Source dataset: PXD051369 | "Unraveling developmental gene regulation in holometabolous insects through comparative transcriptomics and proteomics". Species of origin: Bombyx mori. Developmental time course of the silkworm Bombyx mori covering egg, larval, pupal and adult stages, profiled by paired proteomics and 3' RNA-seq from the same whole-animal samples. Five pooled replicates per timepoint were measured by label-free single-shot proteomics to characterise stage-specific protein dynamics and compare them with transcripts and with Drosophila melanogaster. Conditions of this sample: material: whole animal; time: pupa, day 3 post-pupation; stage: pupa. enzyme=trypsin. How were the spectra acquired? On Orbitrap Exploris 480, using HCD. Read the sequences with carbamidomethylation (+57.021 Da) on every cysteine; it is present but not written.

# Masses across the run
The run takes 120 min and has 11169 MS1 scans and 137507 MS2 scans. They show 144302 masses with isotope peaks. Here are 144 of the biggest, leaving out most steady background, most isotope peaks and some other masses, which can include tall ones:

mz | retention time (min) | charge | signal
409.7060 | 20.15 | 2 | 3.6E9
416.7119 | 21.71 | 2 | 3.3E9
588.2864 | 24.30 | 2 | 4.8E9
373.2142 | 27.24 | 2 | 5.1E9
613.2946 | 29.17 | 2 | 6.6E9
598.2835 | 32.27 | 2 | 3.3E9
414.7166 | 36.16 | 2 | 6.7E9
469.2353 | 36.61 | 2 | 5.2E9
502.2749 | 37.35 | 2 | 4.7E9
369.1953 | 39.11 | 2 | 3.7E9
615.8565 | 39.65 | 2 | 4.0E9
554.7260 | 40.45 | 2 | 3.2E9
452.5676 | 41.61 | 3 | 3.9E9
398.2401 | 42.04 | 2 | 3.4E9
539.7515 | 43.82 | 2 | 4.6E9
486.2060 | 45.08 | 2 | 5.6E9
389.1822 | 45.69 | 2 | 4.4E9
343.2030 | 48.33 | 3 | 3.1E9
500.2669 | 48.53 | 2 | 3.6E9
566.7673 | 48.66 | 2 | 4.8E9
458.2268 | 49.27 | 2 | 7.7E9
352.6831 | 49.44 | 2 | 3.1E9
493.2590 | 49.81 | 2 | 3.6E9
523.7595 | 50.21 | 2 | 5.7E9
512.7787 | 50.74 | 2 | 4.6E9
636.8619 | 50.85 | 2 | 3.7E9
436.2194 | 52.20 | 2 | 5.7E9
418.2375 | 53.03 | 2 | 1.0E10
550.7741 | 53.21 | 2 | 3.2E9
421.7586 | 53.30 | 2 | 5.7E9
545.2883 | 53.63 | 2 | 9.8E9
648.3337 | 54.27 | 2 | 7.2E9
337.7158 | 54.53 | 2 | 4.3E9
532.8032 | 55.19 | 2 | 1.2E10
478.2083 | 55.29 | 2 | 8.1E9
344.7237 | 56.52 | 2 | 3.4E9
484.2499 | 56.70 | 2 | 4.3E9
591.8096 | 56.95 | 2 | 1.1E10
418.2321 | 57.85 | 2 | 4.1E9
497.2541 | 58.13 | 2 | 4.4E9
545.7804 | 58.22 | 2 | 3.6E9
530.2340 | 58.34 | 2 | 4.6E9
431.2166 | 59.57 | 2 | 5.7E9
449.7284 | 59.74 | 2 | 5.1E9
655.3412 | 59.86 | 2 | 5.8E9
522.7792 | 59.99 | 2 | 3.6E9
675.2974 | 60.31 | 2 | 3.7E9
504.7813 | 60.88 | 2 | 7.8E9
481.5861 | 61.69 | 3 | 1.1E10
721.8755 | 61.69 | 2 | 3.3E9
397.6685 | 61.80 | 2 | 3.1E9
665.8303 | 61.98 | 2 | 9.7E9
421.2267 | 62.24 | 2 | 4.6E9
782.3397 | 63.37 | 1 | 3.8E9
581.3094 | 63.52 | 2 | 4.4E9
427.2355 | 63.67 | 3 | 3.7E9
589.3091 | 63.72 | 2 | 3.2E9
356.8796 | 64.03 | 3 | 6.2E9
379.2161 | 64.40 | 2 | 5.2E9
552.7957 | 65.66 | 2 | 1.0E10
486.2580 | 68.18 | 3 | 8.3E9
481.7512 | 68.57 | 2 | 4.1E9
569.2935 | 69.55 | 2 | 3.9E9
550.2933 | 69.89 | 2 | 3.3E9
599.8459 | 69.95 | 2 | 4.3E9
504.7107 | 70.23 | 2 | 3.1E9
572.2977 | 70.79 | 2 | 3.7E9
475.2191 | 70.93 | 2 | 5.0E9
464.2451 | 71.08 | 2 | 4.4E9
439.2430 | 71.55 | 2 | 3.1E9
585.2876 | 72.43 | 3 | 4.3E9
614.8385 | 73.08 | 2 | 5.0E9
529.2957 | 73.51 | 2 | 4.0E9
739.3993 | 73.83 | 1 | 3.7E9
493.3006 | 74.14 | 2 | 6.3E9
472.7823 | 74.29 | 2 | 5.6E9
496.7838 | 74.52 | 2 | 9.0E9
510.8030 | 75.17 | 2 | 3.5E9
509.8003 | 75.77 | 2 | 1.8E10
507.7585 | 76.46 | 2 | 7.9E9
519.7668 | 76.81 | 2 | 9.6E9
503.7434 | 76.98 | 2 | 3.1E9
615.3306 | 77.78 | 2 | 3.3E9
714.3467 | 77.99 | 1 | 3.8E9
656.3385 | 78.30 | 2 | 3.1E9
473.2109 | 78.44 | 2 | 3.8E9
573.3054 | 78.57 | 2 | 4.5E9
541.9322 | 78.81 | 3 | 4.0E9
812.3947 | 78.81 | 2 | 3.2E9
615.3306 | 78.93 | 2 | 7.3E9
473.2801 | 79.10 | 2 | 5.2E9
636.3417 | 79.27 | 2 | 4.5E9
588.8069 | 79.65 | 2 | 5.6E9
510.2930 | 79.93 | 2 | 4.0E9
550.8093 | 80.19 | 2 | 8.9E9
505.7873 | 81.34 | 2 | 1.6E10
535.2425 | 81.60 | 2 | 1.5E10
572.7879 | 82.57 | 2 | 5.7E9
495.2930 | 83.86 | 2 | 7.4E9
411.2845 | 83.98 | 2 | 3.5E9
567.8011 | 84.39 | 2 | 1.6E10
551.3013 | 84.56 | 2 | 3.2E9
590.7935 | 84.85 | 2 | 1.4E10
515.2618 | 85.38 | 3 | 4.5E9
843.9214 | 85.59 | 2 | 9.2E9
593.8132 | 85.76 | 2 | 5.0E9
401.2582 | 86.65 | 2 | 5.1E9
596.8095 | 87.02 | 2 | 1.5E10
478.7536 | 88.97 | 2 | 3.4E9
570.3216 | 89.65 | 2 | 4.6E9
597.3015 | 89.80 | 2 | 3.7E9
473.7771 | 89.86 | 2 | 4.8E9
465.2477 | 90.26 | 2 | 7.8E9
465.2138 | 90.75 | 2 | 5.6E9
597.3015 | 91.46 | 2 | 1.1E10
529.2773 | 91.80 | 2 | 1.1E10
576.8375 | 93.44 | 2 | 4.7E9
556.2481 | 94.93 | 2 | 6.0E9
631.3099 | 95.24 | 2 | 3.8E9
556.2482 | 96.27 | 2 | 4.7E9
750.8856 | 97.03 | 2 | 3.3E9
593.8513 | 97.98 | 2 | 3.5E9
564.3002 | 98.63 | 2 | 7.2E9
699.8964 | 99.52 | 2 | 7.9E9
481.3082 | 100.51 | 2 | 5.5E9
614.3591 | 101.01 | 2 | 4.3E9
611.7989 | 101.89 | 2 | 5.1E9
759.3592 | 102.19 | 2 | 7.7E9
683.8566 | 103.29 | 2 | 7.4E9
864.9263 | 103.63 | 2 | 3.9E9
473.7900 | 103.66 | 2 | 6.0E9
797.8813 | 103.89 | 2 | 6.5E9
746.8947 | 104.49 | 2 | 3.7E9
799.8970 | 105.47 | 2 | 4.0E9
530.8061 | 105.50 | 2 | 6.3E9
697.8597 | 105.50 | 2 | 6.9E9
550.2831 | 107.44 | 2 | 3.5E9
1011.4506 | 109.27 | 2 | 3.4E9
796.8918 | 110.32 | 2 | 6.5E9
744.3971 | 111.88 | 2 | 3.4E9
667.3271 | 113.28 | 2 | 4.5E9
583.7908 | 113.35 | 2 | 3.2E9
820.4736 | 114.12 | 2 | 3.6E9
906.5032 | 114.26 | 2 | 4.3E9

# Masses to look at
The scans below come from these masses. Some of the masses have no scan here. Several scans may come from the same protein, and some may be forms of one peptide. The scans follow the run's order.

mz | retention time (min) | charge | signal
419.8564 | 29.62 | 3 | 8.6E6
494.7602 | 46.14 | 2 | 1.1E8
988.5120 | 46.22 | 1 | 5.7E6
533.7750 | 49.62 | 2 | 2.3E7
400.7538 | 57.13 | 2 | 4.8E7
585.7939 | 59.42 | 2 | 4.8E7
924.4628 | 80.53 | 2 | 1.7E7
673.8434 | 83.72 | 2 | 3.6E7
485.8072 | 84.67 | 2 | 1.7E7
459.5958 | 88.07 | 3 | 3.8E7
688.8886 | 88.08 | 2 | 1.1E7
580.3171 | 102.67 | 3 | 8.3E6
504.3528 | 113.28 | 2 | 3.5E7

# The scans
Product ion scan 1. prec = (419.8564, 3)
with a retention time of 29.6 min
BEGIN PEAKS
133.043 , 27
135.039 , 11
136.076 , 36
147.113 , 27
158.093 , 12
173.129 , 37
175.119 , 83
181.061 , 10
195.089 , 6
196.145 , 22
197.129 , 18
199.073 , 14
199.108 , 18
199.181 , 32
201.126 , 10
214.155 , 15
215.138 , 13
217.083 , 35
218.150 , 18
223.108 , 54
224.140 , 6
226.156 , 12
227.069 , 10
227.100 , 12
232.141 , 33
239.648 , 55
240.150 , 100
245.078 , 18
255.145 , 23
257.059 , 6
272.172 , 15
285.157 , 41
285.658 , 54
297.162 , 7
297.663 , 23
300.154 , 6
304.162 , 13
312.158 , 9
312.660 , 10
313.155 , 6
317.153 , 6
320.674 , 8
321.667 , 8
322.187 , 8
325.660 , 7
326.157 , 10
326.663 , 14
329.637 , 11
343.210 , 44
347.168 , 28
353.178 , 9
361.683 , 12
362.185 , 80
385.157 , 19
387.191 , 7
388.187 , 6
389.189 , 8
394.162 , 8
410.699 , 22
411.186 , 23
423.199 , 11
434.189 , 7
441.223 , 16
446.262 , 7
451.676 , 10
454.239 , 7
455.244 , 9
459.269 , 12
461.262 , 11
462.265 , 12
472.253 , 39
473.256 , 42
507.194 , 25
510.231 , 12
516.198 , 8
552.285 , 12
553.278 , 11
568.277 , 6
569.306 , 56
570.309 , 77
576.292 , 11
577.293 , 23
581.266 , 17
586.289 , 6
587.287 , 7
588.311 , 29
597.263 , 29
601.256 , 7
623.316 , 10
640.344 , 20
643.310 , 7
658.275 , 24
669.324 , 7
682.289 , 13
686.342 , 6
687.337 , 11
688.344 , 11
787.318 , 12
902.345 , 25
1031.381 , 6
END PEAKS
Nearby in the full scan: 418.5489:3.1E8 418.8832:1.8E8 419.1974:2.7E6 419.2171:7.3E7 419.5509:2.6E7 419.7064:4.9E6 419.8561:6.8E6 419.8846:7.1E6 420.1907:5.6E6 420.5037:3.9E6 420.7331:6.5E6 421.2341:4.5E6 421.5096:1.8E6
Ions assigned:
ion	m/z
y1	175.119
y2	304.162
y3	441.223
y4	601.256
y5	658.275
y5 2+	329.637
y6	787.318
y6 2+	394.162
y7	902.345
y7 2+	451.676
y8	1031.381
y8 2+	516.198
y1-NH3	158.093
y6-H2O 2+	385.157
y8-H2O 2+	507.194
a2	199.181
immonium C(cam)	133.043
First choice: LLEDEGCHER
Est. probability: 99%
From: UDP-glucose:glycoprotein glucosyltransferase (A0A8R2R505)

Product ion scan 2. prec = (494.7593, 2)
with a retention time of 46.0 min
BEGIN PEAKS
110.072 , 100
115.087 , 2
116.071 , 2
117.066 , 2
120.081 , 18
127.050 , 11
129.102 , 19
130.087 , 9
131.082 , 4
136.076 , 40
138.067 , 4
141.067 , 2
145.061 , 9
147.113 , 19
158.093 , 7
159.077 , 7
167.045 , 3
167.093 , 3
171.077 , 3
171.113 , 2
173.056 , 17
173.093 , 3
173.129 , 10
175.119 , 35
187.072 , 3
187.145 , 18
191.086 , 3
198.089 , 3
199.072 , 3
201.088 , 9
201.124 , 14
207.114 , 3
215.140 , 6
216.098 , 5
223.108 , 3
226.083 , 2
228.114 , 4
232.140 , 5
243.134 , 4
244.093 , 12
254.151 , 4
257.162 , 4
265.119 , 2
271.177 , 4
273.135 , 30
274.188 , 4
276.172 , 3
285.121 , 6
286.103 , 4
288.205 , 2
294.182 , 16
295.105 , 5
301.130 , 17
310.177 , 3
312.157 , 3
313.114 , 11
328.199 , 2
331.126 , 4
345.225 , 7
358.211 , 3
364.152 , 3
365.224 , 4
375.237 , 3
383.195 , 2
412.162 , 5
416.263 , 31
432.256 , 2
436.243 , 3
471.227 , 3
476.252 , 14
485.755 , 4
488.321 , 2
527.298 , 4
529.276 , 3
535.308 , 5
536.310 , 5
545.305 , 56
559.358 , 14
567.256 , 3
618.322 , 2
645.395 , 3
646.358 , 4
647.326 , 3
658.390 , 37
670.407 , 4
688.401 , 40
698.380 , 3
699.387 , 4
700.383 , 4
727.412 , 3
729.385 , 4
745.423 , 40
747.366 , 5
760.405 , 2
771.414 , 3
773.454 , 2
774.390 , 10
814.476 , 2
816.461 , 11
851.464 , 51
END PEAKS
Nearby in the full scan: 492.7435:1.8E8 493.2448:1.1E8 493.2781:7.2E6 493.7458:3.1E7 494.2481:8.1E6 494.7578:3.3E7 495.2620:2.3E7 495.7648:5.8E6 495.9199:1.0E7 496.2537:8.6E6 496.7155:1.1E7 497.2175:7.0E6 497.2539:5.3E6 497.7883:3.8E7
Ions assigned:
ion	m/z
y1	175.119
y2	274.188
y3	345.225
y4	416.263
y5	545.305
y6	658.390
y7	745.423
y8	816.461
b2	173.056
b3	244.093
b4	331.126
y1-NH3	158.093
y2-NH3	257.162
y3-NH3	328.199
y5-H2O	527.298
y7-H2O	727.412
b3-H2O	226.083
b4-H2O	313.114
a2	145.061
a3	216.098
prec-H2O 2+	485.755
First choice: GDASLEAAVR
Est. probability: 99%
From: UDP-glucose:glycoprotein glucosyltransferase (A0A8R2R505)
Looks chimeric with: HYEALSLR (2+, m/z 494.76): y2 288.205, b2 301.130, y3 375.237, y4 488.321, y5 559.358, y6 688.401, y7 851.464

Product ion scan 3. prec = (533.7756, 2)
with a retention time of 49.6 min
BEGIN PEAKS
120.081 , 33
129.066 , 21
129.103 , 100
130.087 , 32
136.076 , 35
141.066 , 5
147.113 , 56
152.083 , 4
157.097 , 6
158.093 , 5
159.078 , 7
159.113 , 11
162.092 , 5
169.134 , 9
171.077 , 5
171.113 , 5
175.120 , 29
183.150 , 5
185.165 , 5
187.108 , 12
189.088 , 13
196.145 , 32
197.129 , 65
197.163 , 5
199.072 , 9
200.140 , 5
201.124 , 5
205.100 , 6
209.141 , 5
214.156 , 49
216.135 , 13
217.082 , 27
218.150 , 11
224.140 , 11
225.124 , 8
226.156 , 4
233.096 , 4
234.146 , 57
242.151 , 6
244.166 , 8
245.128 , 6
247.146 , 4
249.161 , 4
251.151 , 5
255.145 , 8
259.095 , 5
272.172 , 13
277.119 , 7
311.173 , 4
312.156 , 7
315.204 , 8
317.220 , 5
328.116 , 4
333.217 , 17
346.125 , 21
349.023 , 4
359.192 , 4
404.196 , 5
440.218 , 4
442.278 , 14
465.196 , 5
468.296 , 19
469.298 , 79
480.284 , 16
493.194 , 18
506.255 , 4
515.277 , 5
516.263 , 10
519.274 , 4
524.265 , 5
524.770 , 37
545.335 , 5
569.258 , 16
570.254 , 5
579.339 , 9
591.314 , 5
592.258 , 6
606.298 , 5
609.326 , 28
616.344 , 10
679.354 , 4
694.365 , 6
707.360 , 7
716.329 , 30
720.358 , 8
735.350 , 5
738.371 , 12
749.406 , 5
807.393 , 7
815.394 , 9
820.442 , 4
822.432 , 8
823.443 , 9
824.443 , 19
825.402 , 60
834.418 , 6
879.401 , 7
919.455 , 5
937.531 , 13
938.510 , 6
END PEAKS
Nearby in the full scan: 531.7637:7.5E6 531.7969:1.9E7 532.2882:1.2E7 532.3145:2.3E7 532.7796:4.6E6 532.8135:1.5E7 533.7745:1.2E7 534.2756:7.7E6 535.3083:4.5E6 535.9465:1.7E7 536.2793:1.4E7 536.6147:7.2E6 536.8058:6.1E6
Ions assigned:
ion	m/z
y1	147.113
y2	234.146
y3	333.217
y4	480.284
y5	609.326
y6	738.371
y7	825.402
b2	242.151
y1-H2O	129.103
y1-NH3	130.087
y2-H2O	216.135
y3-H2O	315.204
y5-H2O	591.314
y6-H2O	720.358
y7-H2O	807.393
y7-H2O 2+	404.196
b2-H2O	224.140
b2-NH3	225.124
b3-H2O	311.173
b3-NH3	312.156
b4-H2O	440.218
b5-H2O	569.258
b6-H2O	716.329
b7-H2O	815.394
a2	214.156
prec-H2O 2+	524.770
int. SEE-H2O	328.116
int. SEE	346.125
int. SEEF	493.194
immonium F	120.081
First choice: QISEEFVSK
Est. probability: 99%
From: UDP-glucose:glycoprotein glucosyltransferase (A0A8R2R505)

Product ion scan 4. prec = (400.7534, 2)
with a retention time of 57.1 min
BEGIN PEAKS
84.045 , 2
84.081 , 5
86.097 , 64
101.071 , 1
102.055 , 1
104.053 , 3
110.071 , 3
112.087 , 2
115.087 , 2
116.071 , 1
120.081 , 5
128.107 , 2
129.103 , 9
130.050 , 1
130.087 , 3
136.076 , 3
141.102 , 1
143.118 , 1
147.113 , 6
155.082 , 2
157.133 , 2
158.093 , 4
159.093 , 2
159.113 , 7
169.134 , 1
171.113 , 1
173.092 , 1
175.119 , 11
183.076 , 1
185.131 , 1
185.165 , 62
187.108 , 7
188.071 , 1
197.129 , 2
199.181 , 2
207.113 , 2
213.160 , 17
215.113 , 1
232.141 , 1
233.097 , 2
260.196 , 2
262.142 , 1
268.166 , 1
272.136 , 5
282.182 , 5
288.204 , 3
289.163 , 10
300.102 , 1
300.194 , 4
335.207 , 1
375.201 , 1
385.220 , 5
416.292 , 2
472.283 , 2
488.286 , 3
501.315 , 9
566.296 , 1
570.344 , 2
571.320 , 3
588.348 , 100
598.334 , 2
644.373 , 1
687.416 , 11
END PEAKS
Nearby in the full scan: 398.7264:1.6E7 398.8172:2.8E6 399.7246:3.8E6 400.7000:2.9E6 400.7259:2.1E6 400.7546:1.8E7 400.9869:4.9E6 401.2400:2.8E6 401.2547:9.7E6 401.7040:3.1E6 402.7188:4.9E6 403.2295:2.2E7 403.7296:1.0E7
Ions assigned:
ion	m/z
y1	175.119
y2	232.141
y3	289.163
y5	501.315
y6	588.348
y7	687.416
b2	213.160
b3	300.194
y1-NH3	158.093
y2-NH3	215.113
y3-NH3	272.136
y4-NH3	385.220
y6-NH3	571.320
y7-H2O 2+	335.207
b3-H2O	282.182
a2	185.165
int. LG-CO	143.118
int. VS-CO	159.113
int. LG	171.113
int. VS	187.108
immonium L/I	86.097
immonium R-NH3	112.087
First choice: LVSVLGGR
Est. probability: 90%
From: UDP-glucose:glycoprotein glucosyltransferase (A0A8R2R505)

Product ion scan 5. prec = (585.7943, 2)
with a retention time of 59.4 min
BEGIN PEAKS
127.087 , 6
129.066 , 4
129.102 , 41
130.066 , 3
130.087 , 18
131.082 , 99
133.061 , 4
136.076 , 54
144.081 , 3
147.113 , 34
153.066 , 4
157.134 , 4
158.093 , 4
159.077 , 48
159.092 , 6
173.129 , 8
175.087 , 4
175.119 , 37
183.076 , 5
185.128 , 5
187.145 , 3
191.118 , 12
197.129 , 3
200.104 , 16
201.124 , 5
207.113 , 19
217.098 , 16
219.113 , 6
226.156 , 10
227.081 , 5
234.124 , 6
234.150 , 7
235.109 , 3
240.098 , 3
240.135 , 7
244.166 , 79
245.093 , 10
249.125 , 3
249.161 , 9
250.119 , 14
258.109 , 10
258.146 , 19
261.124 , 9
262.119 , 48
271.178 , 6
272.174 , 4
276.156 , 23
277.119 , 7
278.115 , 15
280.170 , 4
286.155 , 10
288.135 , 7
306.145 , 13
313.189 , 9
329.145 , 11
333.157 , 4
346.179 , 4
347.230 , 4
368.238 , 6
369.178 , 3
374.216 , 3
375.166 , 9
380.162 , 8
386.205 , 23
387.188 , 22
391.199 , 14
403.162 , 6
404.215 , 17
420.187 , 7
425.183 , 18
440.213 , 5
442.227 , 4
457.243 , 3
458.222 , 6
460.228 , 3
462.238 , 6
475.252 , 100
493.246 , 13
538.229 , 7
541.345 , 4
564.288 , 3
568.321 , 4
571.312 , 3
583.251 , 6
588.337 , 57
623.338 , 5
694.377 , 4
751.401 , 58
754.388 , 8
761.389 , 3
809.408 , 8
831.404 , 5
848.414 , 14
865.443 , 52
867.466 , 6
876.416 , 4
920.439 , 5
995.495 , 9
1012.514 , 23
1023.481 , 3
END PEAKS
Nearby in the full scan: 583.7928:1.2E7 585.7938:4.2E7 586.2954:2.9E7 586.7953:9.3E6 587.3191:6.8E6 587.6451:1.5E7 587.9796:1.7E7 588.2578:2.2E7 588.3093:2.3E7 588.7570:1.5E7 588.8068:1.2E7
Ions assigned:
ion	m/z
y1	147.113
y2	276.156
y3	404.215
y4	475.252
y5	588.337
y6	751.401
y7	865.443
y8	1012.514
b2	159.077
b3	306.145
b4	420.187
b5	583.251
y1-H2O	129.102
y1-NH3	130.087
y2-H2O	258.146
y3-H2O	386.205
y3-NH3	387.188
y4-H2O	457.243
y4-NH3	458.222
y5-NH3	571.312
y5-NH3 2+	286.155
y7-NH3	848.414
b3-H2O	288.135
b4-NH3	403.162
a2	131.082
int. IA-CO	157.134
int. IA	185.128
int. AF-CO	191.118
int. AQ	200.104
int. AF	219.113
int. FN-CO	234.124
int. QE-H2O	240.098
int. NY-CO	250.119
int. QE	258.109
int. FN	262.119
int. NY	278.115
int. IAQ	313.189
int. AQE	329.145
int. AFN	333.157
int. NYI	391.199
int. FNY	425.183
int. IAQE	442.227
int. NYIA	462.238
immonium Y	136.076
First choice: SAFNYIAQEK
Est. probability: 99%
From: UDP-glucose:glycoprotein glucosyltransferase (A0A8R2R505)

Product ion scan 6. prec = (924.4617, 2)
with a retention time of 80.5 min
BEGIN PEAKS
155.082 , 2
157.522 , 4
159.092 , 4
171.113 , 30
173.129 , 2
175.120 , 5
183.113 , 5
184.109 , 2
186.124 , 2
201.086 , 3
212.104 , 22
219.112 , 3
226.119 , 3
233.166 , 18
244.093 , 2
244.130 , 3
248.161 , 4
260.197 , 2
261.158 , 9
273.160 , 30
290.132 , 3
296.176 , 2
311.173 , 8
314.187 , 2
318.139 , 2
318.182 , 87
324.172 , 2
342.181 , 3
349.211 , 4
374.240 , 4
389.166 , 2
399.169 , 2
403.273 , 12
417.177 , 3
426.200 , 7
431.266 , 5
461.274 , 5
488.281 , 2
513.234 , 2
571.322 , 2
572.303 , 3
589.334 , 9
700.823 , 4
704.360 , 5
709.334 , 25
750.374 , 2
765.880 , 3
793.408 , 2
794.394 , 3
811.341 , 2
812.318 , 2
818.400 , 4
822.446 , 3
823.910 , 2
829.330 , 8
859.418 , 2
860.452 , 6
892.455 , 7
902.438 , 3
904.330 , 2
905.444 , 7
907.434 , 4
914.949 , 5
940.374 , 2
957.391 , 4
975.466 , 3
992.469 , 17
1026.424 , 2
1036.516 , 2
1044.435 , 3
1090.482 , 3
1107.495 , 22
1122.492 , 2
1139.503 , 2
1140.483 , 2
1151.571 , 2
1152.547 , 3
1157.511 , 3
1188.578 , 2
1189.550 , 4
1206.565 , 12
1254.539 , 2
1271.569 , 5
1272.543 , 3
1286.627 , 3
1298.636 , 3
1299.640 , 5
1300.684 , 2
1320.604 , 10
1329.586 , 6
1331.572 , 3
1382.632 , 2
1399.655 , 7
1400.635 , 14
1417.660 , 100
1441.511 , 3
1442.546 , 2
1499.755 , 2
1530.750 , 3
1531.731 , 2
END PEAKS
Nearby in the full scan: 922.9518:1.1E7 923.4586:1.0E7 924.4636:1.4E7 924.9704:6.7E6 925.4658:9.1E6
Ions assigned:
ion	m/z
y2	261.158
y3	374.240
y4	461.274
y5	589.334
y6	704.360
y7	818.400
y8	905.444
y9	992.469
y10	1107.495
y11	1206.565
y12	1320.604
y13	1417.660
y13 2+	709.334
y14	1530.750
y14 2+	765.880
b2	171.113
b3	318.182
b4	431.266
y2-NH3	244.130
y5-H2O	571.322
y5-NH3	572.303
y11-NH3	1189.550
y13-H2O	1399.655
y13-NH3	1400.635
y13-NH3 2+	700.823
a4	403.273
int. PN-CO	184.109
int. PN	212.104
int. AF	219.112
int. DQ	244.093
int. PNV	311.173
int. VDSS	389.166
int. PNVD	426.200
int. PNVDS	513.234
First choice: VAFIPNVDSSNDQSLNK
Est. probability: 99%
From: UDP-glucose:glycoprotein glucosyltransferase (A0A8R2R505)

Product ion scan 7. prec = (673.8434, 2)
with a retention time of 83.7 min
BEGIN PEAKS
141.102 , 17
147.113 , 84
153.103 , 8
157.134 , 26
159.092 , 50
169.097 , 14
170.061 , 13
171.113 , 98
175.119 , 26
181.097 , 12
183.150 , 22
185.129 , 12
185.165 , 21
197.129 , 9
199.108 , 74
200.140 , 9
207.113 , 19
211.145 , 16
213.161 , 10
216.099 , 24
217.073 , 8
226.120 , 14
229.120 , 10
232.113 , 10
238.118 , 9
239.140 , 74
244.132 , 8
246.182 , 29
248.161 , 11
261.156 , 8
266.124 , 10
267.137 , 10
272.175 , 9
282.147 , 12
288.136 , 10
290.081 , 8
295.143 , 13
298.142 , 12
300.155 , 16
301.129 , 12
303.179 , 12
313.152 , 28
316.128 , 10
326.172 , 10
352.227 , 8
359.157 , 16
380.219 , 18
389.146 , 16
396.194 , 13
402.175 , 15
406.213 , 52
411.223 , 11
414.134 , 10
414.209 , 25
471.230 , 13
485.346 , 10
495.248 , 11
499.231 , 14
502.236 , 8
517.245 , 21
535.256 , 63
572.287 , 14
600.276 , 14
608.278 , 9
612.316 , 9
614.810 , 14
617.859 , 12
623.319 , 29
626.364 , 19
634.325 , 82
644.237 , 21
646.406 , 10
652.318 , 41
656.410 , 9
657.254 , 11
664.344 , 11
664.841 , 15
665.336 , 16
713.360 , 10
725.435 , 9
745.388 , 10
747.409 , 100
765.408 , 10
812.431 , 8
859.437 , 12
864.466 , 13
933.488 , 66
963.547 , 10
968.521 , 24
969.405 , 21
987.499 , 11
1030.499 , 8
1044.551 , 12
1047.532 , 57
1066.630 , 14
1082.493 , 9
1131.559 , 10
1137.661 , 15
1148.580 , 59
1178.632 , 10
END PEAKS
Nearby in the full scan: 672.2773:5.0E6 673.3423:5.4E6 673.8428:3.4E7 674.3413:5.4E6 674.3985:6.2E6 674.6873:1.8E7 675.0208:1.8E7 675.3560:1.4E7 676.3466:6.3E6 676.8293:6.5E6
Ions assigned:
ion	m/z
y1	147.113
y2	246.182
y3	406.213
y4	535.256
y5	634.325
y6	747.409
y7	933.488
y8	1047.532
y9	1148.580
y10 2+	623.319
b2	199.108
b3	300.155
b5	600.276
b6	713.360
b7	812.431
y4-H2O	517.245
y8-NH3	1030.499
y9-NH3	1131.559
y10-NH3 2+	614.810
b2-H2O	181.097
b3-H2O	282.147
a2	171.113
a5	572.287
prec-H2O 2+	664.841
prec-NH3 2+	665.336
int. LV-CO	185.165
int. LV	213.161
int. TN	216.099
int. VE	229.120
int. EC	290.081
int. PTN-H2O	295.143
int. NW	301.129
int. PTN	313.152
int. TNW	402.175
int. PTNW	499.231
int. LVEC	502.236
int. PTNWL	612.316
immonium W	159.092
First choice: TPTNWLVECVK
Est. probability: 99%
From: UDP-glucose:glycoprotein glucosyltransferase (A0A8R2R505)
Looks chimeric with: AISMSGSPISQVVIPHDQR (3+, m/z 674.69): y1 175.119, b2 185.129, y2 303.179, y5 652.318, y6 765.408, y7 864.466, y10 1178.632

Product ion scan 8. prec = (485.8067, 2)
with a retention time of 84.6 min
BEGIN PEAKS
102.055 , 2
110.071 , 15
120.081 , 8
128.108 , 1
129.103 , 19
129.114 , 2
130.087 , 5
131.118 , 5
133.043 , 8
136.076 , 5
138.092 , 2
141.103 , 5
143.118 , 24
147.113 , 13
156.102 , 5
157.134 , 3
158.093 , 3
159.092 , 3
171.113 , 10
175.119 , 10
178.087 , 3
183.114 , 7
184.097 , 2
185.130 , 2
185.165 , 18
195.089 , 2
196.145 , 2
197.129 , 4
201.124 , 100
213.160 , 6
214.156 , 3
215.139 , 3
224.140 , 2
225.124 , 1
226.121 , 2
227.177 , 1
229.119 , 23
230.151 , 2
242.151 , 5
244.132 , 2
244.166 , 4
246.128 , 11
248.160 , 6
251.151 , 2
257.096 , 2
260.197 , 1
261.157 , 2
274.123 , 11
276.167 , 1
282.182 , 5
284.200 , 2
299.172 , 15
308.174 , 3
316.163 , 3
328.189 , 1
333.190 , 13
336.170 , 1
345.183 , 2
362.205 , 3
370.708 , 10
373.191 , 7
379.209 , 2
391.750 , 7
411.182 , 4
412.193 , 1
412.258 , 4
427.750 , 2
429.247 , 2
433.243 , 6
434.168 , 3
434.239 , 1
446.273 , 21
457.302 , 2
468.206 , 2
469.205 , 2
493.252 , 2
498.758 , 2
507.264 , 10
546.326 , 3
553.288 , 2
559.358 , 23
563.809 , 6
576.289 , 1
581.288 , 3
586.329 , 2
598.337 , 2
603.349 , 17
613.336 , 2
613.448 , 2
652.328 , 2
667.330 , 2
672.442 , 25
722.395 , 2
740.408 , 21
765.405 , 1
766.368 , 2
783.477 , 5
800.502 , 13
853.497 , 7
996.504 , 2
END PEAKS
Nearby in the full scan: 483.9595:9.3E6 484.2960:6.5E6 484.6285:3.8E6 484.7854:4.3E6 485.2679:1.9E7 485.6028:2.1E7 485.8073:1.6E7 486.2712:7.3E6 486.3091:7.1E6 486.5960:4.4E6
Ions assigned:
ion	m/z
y1	175.119
y2	276.167
y3	333.190
y4	446.273
y5	559.358
y6	672.442
y7	800.502
b2	171.113
b3	299.172
b4	412.258
y1-NH3	158.093
y3-NH3	316.163
y4-NH3	429.247
y7-NH3	783.477
y7-H2O 2+	391.750
a2	143.118
int. ILG	284.200
immonium R	129.114
First choice: GLQLILGTR
Est. probability: 99%
From: UDP-glucose:glycoprotein glucosyltransferase (A0A8R2R505)
Looks chimeric with: DLVICIHGLANTK (3+, m/z 485.27): y1 147.113, b2 229.119, y2 248.160, b3 328.189, y3 362.205, y4 433.243, y5 546.326, y6 603.349, y7 740.408, y8 853.497

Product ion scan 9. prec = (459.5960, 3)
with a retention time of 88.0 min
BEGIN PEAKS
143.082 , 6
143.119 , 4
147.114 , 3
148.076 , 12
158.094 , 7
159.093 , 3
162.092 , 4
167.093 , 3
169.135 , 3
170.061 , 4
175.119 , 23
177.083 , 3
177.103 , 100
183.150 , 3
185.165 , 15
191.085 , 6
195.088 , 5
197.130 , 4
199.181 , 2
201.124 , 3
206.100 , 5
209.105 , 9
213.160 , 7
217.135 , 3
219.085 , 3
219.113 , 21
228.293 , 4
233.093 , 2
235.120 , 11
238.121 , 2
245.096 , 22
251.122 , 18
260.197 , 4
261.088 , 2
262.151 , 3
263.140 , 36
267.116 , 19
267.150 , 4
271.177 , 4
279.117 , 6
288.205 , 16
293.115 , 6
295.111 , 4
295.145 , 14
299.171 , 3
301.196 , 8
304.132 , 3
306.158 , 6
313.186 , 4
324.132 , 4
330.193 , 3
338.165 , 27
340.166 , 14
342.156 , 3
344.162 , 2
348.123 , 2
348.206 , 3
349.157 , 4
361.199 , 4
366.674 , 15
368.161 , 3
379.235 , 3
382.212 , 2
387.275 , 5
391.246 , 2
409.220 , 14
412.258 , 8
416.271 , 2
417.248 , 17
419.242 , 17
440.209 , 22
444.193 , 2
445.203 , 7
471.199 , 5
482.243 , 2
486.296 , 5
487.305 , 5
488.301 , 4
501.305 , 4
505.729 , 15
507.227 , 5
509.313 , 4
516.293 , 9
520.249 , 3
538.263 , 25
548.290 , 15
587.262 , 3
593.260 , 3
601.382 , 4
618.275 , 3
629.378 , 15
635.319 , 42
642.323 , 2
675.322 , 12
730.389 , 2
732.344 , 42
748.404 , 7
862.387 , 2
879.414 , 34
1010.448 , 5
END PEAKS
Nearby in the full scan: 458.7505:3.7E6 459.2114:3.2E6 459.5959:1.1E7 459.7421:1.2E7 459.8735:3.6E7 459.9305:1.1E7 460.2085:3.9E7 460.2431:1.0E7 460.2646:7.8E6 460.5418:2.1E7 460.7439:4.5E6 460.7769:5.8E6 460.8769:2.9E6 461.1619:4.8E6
Ions assigned:
ion	m/z
y1	175.119
y2	288.205
y3	417.248
y4	548.290
y5	635.319
y6	748.404
b3	348.206
b4	419.242
b5	516.293
b6	629.378
y1-NH3	158.094
y2-NH3	271.177
y6-H2O	730.389
b3-H2O	330.193
a2	183.150
a4	391.246
a5	488.301
a6	601.382
First choice: LPHAPLLSMELR
Est. probability: 99%
From: UDP-glucose:glycoprotein glucosyltransferase (A0A8R2R505)

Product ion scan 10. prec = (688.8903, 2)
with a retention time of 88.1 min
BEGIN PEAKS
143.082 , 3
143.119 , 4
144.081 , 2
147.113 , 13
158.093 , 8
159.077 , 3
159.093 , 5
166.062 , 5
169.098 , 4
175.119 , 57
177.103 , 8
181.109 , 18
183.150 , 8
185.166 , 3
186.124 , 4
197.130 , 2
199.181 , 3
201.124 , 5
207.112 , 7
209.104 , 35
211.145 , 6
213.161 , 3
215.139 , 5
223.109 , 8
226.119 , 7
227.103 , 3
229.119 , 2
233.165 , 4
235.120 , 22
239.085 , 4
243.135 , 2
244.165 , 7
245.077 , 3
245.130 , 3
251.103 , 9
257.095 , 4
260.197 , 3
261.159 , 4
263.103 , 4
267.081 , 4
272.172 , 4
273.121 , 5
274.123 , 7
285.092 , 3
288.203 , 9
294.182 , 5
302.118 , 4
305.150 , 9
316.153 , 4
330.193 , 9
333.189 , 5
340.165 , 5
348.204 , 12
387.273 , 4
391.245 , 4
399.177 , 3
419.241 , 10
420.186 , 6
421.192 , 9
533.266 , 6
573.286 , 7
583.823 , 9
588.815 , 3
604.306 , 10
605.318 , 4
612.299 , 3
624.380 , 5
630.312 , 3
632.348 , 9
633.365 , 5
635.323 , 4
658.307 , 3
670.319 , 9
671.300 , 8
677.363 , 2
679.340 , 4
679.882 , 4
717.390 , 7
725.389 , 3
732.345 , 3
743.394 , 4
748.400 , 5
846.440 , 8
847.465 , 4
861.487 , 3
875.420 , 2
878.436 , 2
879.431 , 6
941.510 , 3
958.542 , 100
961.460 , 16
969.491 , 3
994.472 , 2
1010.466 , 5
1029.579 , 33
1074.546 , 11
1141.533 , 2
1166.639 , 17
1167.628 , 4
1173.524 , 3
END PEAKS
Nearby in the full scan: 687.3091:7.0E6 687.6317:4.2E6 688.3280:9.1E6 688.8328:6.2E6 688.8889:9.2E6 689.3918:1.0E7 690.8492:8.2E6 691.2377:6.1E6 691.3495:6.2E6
Same neutral mass as scan 9, at another charge and at about the same time. Recurring here: that scan's b3, b4, y1, y2, y5 and y6.
Ions assigned:
ion	m/z
y1	175.119
y2	288.203
y5	635.323
y6	748.400
y7	861.487
y8	958.542
y9	1029.579
y10	1166.639
y10 2+	583.823
y11 2+	632.348
b2	211.145
b3	348.204
b4	419.241
y1-NH3	158.093
y8-NH3	941.510
b3-H2O	330.193
a2	183.150
a4	391.245
prec-H2O 2+	679.882
First choice: LPHAPLLSMELR
Est. probability: 99%
From: UDP-glucose:glycoprotein glucosyltransferase (A0A8R2R505)

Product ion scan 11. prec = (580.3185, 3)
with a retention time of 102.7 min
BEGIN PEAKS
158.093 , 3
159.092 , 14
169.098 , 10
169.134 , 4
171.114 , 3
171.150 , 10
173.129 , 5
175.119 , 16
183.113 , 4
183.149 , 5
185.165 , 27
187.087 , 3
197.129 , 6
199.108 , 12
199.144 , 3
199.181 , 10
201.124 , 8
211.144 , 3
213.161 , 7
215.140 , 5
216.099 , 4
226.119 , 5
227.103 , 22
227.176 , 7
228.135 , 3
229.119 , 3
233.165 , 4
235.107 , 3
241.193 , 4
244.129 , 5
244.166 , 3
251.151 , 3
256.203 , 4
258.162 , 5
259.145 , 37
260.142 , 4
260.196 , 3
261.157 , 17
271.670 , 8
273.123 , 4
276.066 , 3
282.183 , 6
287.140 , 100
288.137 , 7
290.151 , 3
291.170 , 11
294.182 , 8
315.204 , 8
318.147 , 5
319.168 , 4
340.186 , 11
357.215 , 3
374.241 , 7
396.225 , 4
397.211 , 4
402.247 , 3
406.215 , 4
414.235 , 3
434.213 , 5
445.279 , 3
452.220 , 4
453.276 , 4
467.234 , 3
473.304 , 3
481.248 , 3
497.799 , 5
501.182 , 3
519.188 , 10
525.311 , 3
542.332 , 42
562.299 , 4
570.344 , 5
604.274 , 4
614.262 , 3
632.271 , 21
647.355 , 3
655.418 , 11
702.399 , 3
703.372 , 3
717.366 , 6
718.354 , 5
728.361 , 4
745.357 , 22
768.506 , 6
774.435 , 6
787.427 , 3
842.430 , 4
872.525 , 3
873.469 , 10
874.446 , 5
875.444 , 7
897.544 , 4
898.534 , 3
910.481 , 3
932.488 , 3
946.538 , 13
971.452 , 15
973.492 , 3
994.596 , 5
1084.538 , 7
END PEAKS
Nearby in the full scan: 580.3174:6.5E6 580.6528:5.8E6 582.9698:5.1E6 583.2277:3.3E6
Ions assigned:
ion	m/z
y2	261.157
y3	374.241
y4	445.279
y5	542.332
y5 2+	271.670
y6	655.418
y7	768.506
y8	897.544
y9	994.596
y9 2+	497.799
b2	244.129
b4	519.188
b5	632.271
b6	745.357
b8	971.452
b9	1084.538
y3-NH3	357.215
b2-H2O	226.119
b2-NH3	227.103
b4-H2O	501.182
b5-H2O	614.262
a5	604.274
a6	717.366
int. IPA	282.183
int. LPE	340.186
int. PALN	396.225
int. ILPE	453.276
First choice: KDCDILPEIIPALNK
Est. probability: 99%
From: UDP-glucose:glycoprotein glucosyltransferase (A0A8R2R505)

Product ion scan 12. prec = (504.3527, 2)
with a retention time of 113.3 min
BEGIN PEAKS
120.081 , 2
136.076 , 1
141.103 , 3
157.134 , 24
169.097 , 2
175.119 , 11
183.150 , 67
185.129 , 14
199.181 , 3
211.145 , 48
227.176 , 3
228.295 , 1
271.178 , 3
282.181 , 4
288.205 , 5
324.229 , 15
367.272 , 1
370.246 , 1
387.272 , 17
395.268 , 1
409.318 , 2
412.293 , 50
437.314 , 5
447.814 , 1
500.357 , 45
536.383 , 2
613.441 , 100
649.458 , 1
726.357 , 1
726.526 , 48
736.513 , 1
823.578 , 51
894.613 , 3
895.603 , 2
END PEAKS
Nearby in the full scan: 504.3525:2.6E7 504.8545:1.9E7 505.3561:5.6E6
Ions assigned:
ion	m/z
y1	175.119
y2	288.205
y3	387.272
y4	500.357
y5	613.441
y6	726.526
y7	823.578
y7 2+	412.293
y8	894.613
y8 2+	447.814
b2	185.129
b3	282.181
b4	395.268
y2-NH3	271.178
y3-NH3	370.246
a2	157.134
a4	367.272
int. AP-CO	141.103
int. AP	169.097
int. PL-CO	183.150
int. LL-CO	199.181
int. PL	211.145
int. LL	227.176
int. PLL	324.229
int. PLLL	437.314
int. PLLLV	536.383
First choice: LAPLLLVLR
Est. probability: 99%
From: UDP-glucose:glycoprotein glucosyltransferase (A0A8R2R505)

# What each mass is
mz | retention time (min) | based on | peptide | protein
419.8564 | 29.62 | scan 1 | LLEDEGCHER | UDP-glucose:glycoprotein glucosyltransferase (A0A8R2R505)
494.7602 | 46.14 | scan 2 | GDASLEAAVR | UDP-glucose:glycoprotein glucosyltransferase (A0A8R2R505)
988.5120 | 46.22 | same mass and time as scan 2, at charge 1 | GDASLEAAVR | UDP-glucose:glycoprotein glucosyltransferase (A0A8R2R505)
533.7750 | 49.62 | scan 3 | QISEEFVSK | UDP-glucose:glycoprotein glucosyltransferase (A0A8R2R505)
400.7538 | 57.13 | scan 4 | LVSVLGGR | UDP-glucose:glycoprotein glucosyltransferase (A0A8R2R505)
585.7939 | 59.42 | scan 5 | SAFNYIAQEK | UDP-glucose:glycoprotein glucosyltransferase (A0A8R2R505)
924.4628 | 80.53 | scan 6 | VAFIPNVDSSNDQSLNK | UDP-glucose:glycoprotein glucosyltransferase (A0A8R2R505)
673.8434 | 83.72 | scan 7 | TPTNWLVECVK | UDP-glucose:glycoprotein glucosyltransferase (A0A8R2R505)
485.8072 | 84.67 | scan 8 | GLQLILGTR | UDP-glucose:glycoprotein glucosyltransferase (A0A8R2R505)
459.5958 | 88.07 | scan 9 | LPHAPLLSMELR | UDP-glucose:glycoprotein glucosyltransferase (A0A8R2R505)
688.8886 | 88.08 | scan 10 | LPHAPLLSMELR | UDP-glucose:glycoprotein glucosyltransferase (A0A8R2R505)
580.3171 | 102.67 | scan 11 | KDCDILPEIIPALNK | UDP-glucose:glycoprotein glucosyltransferase (A0A8R2R505)
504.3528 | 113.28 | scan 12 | LAPLLLVLR | UDP-glucose:glycoprotein glucosyltransferase (A0A8R2R505)

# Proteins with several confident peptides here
- Scans 1, 2, 3, 4, 5, 6, 7, 8, 9, 10, 11 and 12: 11 peptides of UDP-glucose:glycoprotein glucosyltransferase (A0A8R2R505). These scans cover residues 545-564, 620-628, 799-815, 836-860, 955-962, 1009-1017, 1070-1092 and 1135-1143 of its 1567 residues.